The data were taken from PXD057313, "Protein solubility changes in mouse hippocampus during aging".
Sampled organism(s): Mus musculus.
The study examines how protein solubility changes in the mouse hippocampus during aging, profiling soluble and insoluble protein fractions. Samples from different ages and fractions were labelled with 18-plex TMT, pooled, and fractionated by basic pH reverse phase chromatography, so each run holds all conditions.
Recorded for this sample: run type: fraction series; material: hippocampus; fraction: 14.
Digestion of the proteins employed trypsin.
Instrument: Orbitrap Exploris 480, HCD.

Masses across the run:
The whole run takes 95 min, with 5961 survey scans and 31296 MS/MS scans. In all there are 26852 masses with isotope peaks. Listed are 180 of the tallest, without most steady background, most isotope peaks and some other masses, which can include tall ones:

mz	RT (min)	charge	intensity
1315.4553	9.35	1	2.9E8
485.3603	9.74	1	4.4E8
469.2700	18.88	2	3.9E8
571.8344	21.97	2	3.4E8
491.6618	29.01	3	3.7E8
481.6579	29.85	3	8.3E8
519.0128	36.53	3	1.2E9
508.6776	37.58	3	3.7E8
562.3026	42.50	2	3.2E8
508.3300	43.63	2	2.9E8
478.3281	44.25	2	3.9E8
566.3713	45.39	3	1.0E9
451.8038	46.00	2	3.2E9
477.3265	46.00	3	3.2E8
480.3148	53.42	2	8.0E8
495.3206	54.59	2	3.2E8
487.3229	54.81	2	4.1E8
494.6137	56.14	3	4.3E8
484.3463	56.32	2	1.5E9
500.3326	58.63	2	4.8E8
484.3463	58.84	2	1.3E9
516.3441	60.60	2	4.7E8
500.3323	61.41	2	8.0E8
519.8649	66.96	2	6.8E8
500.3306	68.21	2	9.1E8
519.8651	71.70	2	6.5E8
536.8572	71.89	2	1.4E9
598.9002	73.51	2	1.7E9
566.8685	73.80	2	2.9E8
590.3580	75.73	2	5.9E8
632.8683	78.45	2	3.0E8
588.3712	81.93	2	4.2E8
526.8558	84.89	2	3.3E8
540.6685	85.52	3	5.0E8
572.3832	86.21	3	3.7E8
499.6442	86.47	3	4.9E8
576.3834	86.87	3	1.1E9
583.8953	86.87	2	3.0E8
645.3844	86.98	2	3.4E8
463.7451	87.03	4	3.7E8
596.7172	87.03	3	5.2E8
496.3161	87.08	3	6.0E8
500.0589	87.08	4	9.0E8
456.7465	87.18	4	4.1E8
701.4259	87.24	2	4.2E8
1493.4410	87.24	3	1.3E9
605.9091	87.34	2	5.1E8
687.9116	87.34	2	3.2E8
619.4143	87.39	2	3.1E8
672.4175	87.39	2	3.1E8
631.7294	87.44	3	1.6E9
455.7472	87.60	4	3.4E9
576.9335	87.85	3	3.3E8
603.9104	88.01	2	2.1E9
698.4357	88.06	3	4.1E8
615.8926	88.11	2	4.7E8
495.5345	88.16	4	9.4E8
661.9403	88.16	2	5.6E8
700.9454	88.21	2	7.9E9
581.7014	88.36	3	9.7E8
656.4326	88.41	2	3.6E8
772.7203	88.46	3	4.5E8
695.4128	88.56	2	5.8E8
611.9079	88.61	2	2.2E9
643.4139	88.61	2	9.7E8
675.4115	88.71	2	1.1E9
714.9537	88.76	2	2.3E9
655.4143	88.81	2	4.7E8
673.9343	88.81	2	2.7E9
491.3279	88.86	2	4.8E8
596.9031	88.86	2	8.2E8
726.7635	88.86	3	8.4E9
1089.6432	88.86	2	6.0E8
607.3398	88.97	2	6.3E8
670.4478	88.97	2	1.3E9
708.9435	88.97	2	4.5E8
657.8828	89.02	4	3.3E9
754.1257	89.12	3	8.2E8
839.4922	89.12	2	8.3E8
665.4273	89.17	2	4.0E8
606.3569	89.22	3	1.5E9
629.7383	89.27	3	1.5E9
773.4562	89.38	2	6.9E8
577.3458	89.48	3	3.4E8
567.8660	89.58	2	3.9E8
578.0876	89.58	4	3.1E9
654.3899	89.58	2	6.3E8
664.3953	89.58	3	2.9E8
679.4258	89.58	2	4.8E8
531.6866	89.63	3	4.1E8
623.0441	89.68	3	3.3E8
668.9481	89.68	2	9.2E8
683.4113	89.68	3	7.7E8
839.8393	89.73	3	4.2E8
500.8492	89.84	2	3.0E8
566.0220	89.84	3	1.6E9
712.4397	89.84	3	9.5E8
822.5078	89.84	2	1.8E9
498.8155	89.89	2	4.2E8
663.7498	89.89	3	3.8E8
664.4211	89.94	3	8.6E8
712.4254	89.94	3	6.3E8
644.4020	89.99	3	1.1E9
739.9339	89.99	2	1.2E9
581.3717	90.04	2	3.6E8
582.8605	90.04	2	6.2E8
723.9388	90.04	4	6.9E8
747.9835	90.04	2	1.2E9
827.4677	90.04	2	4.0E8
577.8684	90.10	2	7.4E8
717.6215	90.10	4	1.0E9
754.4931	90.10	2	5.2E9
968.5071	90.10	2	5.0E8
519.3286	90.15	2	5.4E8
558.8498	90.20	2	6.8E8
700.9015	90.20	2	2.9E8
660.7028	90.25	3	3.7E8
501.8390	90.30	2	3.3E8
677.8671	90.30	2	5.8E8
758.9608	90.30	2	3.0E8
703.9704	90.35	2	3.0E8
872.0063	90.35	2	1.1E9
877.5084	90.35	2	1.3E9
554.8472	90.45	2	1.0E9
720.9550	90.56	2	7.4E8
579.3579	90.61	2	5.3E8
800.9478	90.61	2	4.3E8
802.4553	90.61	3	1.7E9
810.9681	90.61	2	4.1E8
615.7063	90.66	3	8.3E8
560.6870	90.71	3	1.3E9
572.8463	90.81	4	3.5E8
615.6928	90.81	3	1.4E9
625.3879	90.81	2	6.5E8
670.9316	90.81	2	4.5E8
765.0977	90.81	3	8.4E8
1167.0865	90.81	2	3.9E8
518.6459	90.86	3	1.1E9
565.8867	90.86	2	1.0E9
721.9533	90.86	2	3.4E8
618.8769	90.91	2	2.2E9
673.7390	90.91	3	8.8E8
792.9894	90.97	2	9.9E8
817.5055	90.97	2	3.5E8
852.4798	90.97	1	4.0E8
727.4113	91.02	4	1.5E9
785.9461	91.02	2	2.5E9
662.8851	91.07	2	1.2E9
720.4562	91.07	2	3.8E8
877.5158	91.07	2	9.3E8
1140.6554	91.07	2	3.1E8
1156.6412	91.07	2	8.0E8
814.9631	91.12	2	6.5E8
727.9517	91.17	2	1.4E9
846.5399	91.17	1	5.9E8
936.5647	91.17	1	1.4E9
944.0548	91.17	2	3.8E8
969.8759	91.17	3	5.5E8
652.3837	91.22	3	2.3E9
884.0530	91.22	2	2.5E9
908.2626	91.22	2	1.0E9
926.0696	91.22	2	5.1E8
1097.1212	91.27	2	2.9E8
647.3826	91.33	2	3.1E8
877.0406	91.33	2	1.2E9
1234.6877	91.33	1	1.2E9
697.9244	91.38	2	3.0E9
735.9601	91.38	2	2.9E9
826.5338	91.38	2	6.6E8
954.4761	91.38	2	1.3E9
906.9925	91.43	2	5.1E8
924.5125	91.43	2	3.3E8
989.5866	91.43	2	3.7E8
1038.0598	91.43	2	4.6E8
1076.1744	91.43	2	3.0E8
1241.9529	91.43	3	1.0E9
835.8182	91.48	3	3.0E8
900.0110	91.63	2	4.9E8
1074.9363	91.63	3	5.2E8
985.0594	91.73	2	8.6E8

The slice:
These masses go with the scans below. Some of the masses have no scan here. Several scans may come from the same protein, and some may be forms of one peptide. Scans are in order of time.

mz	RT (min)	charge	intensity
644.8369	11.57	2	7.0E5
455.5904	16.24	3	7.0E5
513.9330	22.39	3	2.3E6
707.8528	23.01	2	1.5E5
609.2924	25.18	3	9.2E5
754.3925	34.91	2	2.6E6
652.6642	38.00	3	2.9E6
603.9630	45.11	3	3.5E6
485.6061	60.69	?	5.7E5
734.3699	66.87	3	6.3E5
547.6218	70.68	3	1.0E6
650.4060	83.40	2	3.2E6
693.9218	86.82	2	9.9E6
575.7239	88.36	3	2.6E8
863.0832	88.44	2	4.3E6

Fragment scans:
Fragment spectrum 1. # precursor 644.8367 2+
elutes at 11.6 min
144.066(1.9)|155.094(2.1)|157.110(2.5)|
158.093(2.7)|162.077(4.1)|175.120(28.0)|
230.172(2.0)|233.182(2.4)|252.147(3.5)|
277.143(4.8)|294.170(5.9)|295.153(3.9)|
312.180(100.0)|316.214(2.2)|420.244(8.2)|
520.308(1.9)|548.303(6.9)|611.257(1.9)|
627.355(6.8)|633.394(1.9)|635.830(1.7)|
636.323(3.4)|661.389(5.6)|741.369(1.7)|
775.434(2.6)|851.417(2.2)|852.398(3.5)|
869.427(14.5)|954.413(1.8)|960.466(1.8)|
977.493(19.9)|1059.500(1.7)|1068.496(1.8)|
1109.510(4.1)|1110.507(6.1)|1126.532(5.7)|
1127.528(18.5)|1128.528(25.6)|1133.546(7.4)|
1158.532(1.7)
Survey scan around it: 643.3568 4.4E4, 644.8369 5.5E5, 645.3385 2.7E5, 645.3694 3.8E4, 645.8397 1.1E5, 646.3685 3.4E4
Plausible peptides:
- [TMTpro]-DQINSDHR [99%]
Annotated peaks: 157.110: y1-H2O; 158.093: y1-NH3; 175.120: y1; 294.170: y2-H2O; 295.153: y2-NH3; 312.180: y2; 420.244: b1; 520.308: a2; 548.303: b2; 611.257: y5-NH3; 633.394: a3; 635.830: precursor-H2O^2; 636.323: precursor-NH3^2; 661.389: b3; 741.369: y6; 775.434: b4; 851.417: y7-H2O; 852.398: y7-NH3; 869.427: y7; 960.466: b6-NH3; 977.493: b6

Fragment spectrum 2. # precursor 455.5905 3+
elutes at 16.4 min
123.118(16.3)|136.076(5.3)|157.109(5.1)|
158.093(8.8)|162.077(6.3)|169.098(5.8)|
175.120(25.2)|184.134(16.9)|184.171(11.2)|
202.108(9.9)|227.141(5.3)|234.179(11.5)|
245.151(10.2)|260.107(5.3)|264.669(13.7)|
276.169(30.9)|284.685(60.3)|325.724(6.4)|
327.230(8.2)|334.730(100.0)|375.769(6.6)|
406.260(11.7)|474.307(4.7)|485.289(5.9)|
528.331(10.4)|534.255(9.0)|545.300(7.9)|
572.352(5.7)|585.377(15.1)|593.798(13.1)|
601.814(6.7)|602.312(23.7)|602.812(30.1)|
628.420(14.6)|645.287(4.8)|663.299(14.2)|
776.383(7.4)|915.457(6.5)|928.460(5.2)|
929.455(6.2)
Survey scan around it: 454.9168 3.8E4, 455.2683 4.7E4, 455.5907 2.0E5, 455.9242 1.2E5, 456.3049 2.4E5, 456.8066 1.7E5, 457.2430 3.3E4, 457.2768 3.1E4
Plausible peptides:
- [TMTpro]-QRLEEETR [99%]
Annotated peaks: 157.109: y1-H2O; 158.093: y1-NH3; 175.120: y1; 276.169: y2; 534.255: y4; 545.300: b6^2; 572.352: b2-NH3; 645.287: y5-H2O; 663.299: y5; 776.383: y6; 915.457: y7-NH3

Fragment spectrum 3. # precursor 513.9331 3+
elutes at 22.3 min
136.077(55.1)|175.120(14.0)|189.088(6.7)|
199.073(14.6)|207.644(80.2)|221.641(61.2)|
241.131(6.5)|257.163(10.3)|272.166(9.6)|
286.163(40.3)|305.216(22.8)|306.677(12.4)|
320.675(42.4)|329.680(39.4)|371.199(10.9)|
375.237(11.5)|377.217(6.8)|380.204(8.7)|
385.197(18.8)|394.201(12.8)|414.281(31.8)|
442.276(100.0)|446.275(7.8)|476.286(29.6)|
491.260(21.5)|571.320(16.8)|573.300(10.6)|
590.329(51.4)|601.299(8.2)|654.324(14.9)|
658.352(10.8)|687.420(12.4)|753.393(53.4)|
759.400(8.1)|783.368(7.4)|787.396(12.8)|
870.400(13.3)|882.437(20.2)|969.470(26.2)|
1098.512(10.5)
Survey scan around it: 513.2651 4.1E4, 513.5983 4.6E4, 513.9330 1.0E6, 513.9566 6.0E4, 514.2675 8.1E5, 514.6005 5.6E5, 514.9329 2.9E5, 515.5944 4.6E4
Plausible peptides:
- [TMTpro]-HESEYNTTRV [99%]
Annotated peaks: 136.077: imm Y; 221.641: b1^2; 257.163: y2-NH3; 286.163: b2^2; 305.216: intact tag; 320.675: b3-H2O^2; 329.680: b3^2; 375.237: y3; 385.197: b4-H2O^2; 394.201: b4^2; 414.281: a1; 442.276: b1; 476.286: y4; 571.320: b2; 573.300: y5-NH3; 590.329: y5; 658.352: b3; 753.393: y6; 759.400: a4; 787.396: b4; 882.437: y7; 969.470: y8; 1098.512: y9

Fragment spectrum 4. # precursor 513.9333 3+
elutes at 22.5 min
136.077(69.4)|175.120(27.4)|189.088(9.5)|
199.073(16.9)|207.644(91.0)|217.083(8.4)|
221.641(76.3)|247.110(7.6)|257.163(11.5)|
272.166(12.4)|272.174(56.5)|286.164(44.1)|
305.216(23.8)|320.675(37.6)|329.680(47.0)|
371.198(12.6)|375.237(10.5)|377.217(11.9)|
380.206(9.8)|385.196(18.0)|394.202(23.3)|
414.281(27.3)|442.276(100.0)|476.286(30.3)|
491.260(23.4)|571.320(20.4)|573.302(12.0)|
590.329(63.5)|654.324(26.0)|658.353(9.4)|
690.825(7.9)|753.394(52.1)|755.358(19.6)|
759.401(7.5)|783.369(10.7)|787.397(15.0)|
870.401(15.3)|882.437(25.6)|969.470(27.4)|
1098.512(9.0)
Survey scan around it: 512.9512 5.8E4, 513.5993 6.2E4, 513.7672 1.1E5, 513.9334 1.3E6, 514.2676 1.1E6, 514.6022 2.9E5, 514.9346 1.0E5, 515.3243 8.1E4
Same precursor as scan 3 and at about the same time. Shared peaks include that scan's b4^2, y3, y4, y5, y6, y7, y8 and y9.
Plausible peptides:
- [TMTpro]-HESEYNTTRV [99%]
Annotated peaks: 136.077: imm Y; 189.088: int(ES-CO); 199.073: int(ES-H2O); 217.083: int(ES); 221.641: b1^2; 257.163: y2-NH3; 286.164: b2^2; 305.216: intact tag; 320.675: b3-H2O^2; 329.680: b3^2; 375.237: y3; 385.196: b4-H2O^2; 394.202: b4^2; 414.281: a1; 442.276: b1; 476.286: y4; 571.320: b2; 573.302: y5-NH3; 590.329: y5; 658.353: b3; 753.394: y6; 759.401: a4; 787.397: b4; 882.437: y7; 969.470: y8; 1098.512: y9

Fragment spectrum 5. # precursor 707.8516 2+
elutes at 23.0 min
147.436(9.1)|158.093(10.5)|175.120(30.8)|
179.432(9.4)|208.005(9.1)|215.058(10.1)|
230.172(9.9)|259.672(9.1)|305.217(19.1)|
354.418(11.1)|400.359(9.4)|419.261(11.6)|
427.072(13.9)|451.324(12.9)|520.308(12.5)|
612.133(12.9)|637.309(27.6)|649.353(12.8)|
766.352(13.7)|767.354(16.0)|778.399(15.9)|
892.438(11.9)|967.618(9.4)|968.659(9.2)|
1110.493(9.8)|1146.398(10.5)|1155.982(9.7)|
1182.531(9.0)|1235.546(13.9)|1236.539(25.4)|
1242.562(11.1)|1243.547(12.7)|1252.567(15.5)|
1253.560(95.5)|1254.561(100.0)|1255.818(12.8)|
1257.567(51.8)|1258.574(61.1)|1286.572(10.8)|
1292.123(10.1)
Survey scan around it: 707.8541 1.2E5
Plausible peptides:
- [TMTpro]-NTEENSNFR [90%]
Annotated peaks: 158.093: y1-NH3; 175.120: y1; 305.217: intact tag; 419.261: b1; 520.308: b2; 637.309: y5; 649.353: b3; 766.352: y6; 778.399: b4; 892.438: b5

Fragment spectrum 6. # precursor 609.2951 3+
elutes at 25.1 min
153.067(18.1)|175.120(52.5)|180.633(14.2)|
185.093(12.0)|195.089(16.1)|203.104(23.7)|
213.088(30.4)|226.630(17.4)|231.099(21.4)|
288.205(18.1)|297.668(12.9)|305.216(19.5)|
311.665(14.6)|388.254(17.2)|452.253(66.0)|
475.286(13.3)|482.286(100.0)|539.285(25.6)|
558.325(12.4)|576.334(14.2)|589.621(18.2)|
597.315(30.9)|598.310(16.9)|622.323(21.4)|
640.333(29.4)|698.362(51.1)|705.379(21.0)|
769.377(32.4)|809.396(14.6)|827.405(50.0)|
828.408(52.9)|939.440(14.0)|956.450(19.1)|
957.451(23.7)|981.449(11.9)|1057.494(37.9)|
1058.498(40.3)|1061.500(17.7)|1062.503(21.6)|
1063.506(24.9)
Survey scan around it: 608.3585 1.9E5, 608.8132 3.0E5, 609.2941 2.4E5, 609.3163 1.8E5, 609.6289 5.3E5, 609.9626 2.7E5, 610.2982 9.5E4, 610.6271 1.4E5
Plausible peptides:
- [TMTpro]-M[Oxidation]STETEETDGHLR [99%]
Annotated peaks: 175.120: y1; 195.089: int(GH); 203.104: int(TE-CO); 213.088: int(TE-H2O); 231.099: int(TE); 288.205: y2; 305.216: intact tag; 452.253: b1; 475.286: b2-CH4SO; 482.286: y4; 539.285: b2; 576.334: b3-CH4SO; 597.315: y5; 622.323: b3-H2O; 640.333: b3; 698.362: y6; 705.379: b4-CH4SO; 769.377: b4; 809.396: y7-H2O; 827.405: y7; 828.408: y7 13C; 956.450: y8; 981.449: b6-H2O; 1057.494: y9; 1058.498: y9 13C

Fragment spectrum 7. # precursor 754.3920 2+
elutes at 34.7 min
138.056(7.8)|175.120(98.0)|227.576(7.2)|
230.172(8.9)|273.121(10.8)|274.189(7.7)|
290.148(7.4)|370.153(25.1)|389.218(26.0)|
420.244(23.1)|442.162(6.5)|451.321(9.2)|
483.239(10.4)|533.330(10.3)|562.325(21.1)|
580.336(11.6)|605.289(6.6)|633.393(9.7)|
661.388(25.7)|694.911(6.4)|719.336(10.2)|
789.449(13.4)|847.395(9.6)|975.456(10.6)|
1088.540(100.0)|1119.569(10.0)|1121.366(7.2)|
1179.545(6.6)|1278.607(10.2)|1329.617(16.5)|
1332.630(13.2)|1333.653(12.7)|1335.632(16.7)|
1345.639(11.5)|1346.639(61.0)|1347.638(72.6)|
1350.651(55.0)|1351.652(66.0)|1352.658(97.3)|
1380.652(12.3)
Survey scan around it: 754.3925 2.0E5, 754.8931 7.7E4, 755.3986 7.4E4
Plausible peptides:
- [TMTpro]-DLQQNSEVDR [99%]
Annotated peaks: 175.120: y1; 273.121: y2-NH3; 290.148: y2; 389.218: y3; 420.244: b1; 533.330: b2; 605.289: y5; 633.393: a3; 661.388: b3; 719.336: y6; 789.449: b4; 847.395: y7; 975.456: y8; 1088.540: y9; 1119.569: b7; 1333.653: b9

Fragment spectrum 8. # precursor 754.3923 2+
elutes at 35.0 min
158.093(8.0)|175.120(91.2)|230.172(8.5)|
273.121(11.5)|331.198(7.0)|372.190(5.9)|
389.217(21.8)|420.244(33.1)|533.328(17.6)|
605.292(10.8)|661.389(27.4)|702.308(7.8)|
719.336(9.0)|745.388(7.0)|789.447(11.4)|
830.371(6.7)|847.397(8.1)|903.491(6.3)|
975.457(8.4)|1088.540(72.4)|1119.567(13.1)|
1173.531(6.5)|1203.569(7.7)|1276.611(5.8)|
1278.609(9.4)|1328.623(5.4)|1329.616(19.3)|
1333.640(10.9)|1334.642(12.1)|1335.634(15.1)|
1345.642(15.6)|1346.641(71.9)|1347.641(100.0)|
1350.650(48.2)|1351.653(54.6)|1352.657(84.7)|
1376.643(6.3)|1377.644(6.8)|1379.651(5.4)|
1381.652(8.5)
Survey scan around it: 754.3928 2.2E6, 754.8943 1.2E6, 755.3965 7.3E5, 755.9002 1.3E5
The same precursor as scan 7 and at about the same time. Recurring here: scan 7's b7, y1, y3, y5, y6, y7, y8 and y9.
Plausible peptides:
- [TMTpro]-DLQQNSEVDR [99%]
Annotated peaks: 158.093: y1-NH3; 175.120: y1; 273.121: y2-NH3; 372.190: y3-NH3; 389.217: y3; 420.244: b1; 533.328: b2; 605.292: y5; 661.389: b3; 702.308: y6-NH3; 719.336: y6; 745.388: precursor-H2O^2; 789.447: b4; 830.371: y7-NH3; 847.397: y7; 903.491: b5; 975.457: y8; 1088.540: y9; 1119.567: b7

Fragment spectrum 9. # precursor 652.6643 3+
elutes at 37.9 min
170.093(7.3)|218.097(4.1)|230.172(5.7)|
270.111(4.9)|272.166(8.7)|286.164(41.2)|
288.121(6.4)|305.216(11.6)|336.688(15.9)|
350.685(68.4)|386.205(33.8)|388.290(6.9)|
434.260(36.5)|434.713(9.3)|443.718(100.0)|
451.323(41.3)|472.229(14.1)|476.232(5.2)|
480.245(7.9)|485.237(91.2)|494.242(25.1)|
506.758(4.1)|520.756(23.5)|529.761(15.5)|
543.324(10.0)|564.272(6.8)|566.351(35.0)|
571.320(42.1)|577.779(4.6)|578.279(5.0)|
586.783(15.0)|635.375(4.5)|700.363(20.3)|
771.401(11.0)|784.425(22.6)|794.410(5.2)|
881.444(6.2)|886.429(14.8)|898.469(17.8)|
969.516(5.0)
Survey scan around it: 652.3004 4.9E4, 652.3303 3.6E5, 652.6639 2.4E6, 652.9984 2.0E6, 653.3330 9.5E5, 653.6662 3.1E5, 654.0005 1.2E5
Plausible peptides:
- [TMTpro]-EHEADTANMSDK[TMTpro] [99%]
Annotated peaks: 270.111: int(ADT-H2O); 286.164: b2^2; 288.121: int(ADT); 305.216: intact tag; 350.685: b3^2; 386.205: b4^2; 434.260: b1; 434.713: b5-H2O^2; 443.718: b5^2; 451.323: y1; 485.237: b6-H2O^2; 494.242: b6^2; 520.756: b7-H2O^2; 529.761: b7^2; 543.324: a2; 566.351: y2; 571.320: b2; 577.779: b8-H2O^2; 578.279: b8-H2O^2 13C; 586.783: b8^2; 635.375: y3-H2O; 700.363: b3; 771.401: b4; 784.425: y4; 881.444: y5-NH3; 886.429: b5; 898.469: y5

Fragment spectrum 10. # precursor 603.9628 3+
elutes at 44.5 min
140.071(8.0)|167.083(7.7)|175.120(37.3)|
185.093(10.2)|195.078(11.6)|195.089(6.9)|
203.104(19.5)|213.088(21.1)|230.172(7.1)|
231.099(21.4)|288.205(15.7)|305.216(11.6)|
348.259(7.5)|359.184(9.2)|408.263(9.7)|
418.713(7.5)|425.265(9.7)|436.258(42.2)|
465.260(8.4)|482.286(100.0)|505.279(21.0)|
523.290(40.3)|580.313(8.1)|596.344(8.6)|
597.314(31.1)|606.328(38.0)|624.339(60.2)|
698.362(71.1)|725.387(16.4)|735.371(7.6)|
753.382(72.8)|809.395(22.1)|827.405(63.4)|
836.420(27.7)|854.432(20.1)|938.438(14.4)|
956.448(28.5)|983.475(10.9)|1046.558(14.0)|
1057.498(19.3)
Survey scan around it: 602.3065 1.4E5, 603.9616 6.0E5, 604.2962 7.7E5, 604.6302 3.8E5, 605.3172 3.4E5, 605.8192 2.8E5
Against scan 6, the neutral mass is about 16.00 Da lighter. Recurring here: scan 6's y1, y2, y4, y5, y6, y7, y8 and y9. Shifted by that mass: scan 6's b1 to 436.258, b2 to 523.290, b3 to 624.339, b4 to 753.382.
Plausible peptides:
- [TMTpro]-MSTETEETDGHLR [99%]
Annotated peaks: 175.120: y1; 195.089: int(GH); 203.104: int(TE-CO); 213.088: int(TE-H2O); 231.099: int(TE); 288.205: y2; 305.216: intact tag; 408.263: a1; 425.265: y3; 436.258: b1; 465.260: y4-NH3; 482.286: y4; 505.279: b2-H2O; 523.290: b2; 596.344: a3; 597.314: y5; 606.328: b3-H2O; 624.339: b3; 698.362: y6; 725.387: a4; 735.371: b4-H2O; 753.382: b4; 809.395: y7-H2O; 827.405: y7; 836.420: b5-H2O; 854.432: b5; 938.438: y8-H2O; 956.448: y8; 983.475: b6; 1057.498: y9

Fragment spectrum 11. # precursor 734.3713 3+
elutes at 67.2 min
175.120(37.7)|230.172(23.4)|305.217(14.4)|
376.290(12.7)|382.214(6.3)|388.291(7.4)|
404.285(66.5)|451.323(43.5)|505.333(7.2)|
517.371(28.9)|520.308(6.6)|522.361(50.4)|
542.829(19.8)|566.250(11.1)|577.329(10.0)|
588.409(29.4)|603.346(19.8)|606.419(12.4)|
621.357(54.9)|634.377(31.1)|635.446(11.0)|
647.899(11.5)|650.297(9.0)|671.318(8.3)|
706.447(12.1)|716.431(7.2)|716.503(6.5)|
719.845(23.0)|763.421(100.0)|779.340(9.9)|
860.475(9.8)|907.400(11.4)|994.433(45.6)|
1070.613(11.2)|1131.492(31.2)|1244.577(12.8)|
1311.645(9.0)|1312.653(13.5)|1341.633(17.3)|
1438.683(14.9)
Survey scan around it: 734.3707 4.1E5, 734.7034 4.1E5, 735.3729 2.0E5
Plausible peptides:
- [TMTpro]-VTEEPPIHSQEQTMDR [99%]
Annotated peaks: 175.120: y1; 305.217: intact tag; 376.290: a1; 404.285: b1; 505.333: b2; 566.250: y9^2; 634.377: b3; 650.297: y5; 671.318: y11^2; 719.845: y12^2; 763.421: b4; 779.340: y6; 860.475: b5; 907.400: y7; 994.433: y8; 1070.613: b7; 1131.492: y9; 1244.577: y10; 1341.633: y11; 1438.683: y12

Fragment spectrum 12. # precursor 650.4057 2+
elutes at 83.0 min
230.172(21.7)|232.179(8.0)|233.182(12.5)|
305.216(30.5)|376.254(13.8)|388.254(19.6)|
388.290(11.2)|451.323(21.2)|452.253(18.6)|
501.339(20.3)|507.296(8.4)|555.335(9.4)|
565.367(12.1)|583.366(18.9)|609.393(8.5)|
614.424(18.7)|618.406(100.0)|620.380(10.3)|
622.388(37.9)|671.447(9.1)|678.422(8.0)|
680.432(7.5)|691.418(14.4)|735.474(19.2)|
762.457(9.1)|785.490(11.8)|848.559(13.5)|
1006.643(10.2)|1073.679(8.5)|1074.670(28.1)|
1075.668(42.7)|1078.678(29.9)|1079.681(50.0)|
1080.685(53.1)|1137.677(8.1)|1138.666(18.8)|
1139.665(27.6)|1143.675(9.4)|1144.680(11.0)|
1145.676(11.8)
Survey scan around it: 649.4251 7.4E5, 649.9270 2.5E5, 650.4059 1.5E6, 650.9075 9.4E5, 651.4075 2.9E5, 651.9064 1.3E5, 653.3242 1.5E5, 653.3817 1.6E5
Plausible peptides:
- [TMTpro]-AMLAASK[TMTpro] [90%]
Annotated peaks: 305.216: intact tag; 376.254: b1; 388.254: y5-H2O^2; 451.323: y1; 507.296: b2; 609.393: y3; 620.380: b3; 680.432: y4; 691.418: b4; 762.457: b5

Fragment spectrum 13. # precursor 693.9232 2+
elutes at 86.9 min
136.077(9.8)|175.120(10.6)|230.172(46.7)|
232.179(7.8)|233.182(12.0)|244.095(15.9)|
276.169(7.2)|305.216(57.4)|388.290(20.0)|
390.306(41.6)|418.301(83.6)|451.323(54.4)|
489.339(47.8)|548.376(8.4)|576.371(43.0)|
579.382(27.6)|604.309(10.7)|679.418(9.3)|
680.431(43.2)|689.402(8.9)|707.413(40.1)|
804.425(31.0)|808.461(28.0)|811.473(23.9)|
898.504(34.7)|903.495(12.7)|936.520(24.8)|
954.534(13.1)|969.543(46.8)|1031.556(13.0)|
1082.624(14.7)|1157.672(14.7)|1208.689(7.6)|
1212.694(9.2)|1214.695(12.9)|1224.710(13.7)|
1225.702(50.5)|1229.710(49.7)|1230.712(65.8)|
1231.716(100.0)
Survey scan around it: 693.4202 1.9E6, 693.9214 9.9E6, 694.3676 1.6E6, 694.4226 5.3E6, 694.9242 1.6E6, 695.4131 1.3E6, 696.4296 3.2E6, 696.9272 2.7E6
Plausible peptides:
- [TMTpro]-LASMTQK[TMTpro] [99%]
Annotated peaks: 305.216: intact tag; 390.306: a1; 418.301: b1; 451.323: y1; 489.339: b2; 548.376: a3; 576.371: b3; 579.382: y2; 679.418: a4; 680.431: y3; 689.402: b4-H2O; 707.413: b4; 808.461: b5; 811.473: y4; 898.504: y5; 936.520: b6; 969.543: y6

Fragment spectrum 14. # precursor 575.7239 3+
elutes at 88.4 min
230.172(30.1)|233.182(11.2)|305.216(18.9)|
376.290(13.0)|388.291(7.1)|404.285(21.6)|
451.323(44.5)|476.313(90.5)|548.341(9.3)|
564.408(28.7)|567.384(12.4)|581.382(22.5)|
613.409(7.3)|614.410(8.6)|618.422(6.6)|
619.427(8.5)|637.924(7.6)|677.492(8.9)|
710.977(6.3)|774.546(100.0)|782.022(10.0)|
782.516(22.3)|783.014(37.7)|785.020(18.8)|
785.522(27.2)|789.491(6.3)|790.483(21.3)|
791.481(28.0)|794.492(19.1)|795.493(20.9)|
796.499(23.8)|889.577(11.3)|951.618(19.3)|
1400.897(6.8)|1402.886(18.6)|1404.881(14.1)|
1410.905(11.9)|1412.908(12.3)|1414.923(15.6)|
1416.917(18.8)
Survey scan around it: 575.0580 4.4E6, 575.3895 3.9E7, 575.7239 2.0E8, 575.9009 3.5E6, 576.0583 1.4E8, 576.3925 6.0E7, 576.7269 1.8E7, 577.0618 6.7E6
Plausible peptides:
- [TMTpro]-VK[TMTpro]DPLIK[TMTpro] [99%]
Annotated peaks: 305.216: intact tag; 376.290: a1; 404.285: b1; 451.323: y1; 476.313: b3^2; 548.341: int(K[TMTpro]D); 564.408: y2; 581.382: b5^2; 637.924: b6^2; 677.492: y3; 774.546: y4; 889.577: y5; 951.618: b3

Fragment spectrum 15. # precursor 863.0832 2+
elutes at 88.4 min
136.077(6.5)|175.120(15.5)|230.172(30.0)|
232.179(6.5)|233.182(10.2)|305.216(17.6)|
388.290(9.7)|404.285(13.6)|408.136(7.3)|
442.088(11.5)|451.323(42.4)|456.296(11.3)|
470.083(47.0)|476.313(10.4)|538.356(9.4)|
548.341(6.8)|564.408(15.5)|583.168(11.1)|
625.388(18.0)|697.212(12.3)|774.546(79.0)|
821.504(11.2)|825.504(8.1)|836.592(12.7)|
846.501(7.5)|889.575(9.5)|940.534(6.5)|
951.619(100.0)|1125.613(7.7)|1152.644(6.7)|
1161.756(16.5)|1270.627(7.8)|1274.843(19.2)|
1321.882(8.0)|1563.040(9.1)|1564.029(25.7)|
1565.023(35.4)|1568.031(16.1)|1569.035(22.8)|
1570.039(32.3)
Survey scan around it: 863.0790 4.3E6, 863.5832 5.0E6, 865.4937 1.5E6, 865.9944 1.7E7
Same neutral mass as scan 14, at another charge and at about the same time. The peaks in common include scan 14's b1, b3, y1, y2, y4 and y5.
Plausible peptides:
- [TMTpro]-VK[TMTpro]DPLIK[TMTpro] [98%]
Annotated peaks: 305.216: intact tag; 404.285: b1; 451.323: y1; 548.341: int(K[TMTpro]D); 564.408: y2; 774.546: y4; 836.592: b2; 889.575: y5; 951.619: b3; 1161.756: b5; 1274.843: b6; 1321.882: y6

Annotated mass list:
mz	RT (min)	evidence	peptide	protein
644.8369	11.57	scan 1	[TMTpro]-DQINSDHR	Sf3a3
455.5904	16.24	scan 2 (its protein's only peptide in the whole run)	[TMTpro]-QRLEEETR	Prph (rests on one peptide)
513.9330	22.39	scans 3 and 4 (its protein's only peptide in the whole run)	[TMTpro]-HESEYNTTRV	Neto1 (rests on one peptide)
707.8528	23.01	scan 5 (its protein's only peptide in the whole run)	[TMTpro]-NTEENSNFR	Pcdhb14 (rests on one peptide)
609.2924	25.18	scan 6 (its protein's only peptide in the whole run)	[TMTpro]-M[Oxidation]STETEETDGHLR	Usp15 (rests on one peptide)
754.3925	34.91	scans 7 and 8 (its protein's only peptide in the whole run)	[TMTpro]-DLQQNSEVDR	Ptprn2 (rests on one peptide)
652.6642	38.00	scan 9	[TMTpro]-EHEADTANMSDK[TMTpro]	Naa15
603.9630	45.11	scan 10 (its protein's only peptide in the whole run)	[TMTpro]-MSTETEETDGHLR	Usp15 (rests on one peptide)
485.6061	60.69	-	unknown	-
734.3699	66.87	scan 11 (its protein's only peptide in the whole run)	[TMTpro]-VTEEPPIHSQEQTMDR	Dph7 (rests on one peptide)
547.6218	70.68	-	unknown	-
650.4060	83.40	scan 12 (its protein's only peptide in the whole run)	[TMTpro]-AMLAASK[TMTpro]	Sfswap (rests on one peptide)
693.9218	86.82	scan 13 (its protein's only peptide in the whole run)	[TMTpro]-LASMTQK[TMTpro]	Tars2 (rests on one peptide)
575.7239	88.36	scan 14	[TMTpro]-VK[TMTpro]DPLIK[TMTpro]	Gabra1
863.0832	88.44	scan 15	[TMTpro]-VK[TMTpro]DPLIK[TMTpro]	Gabra1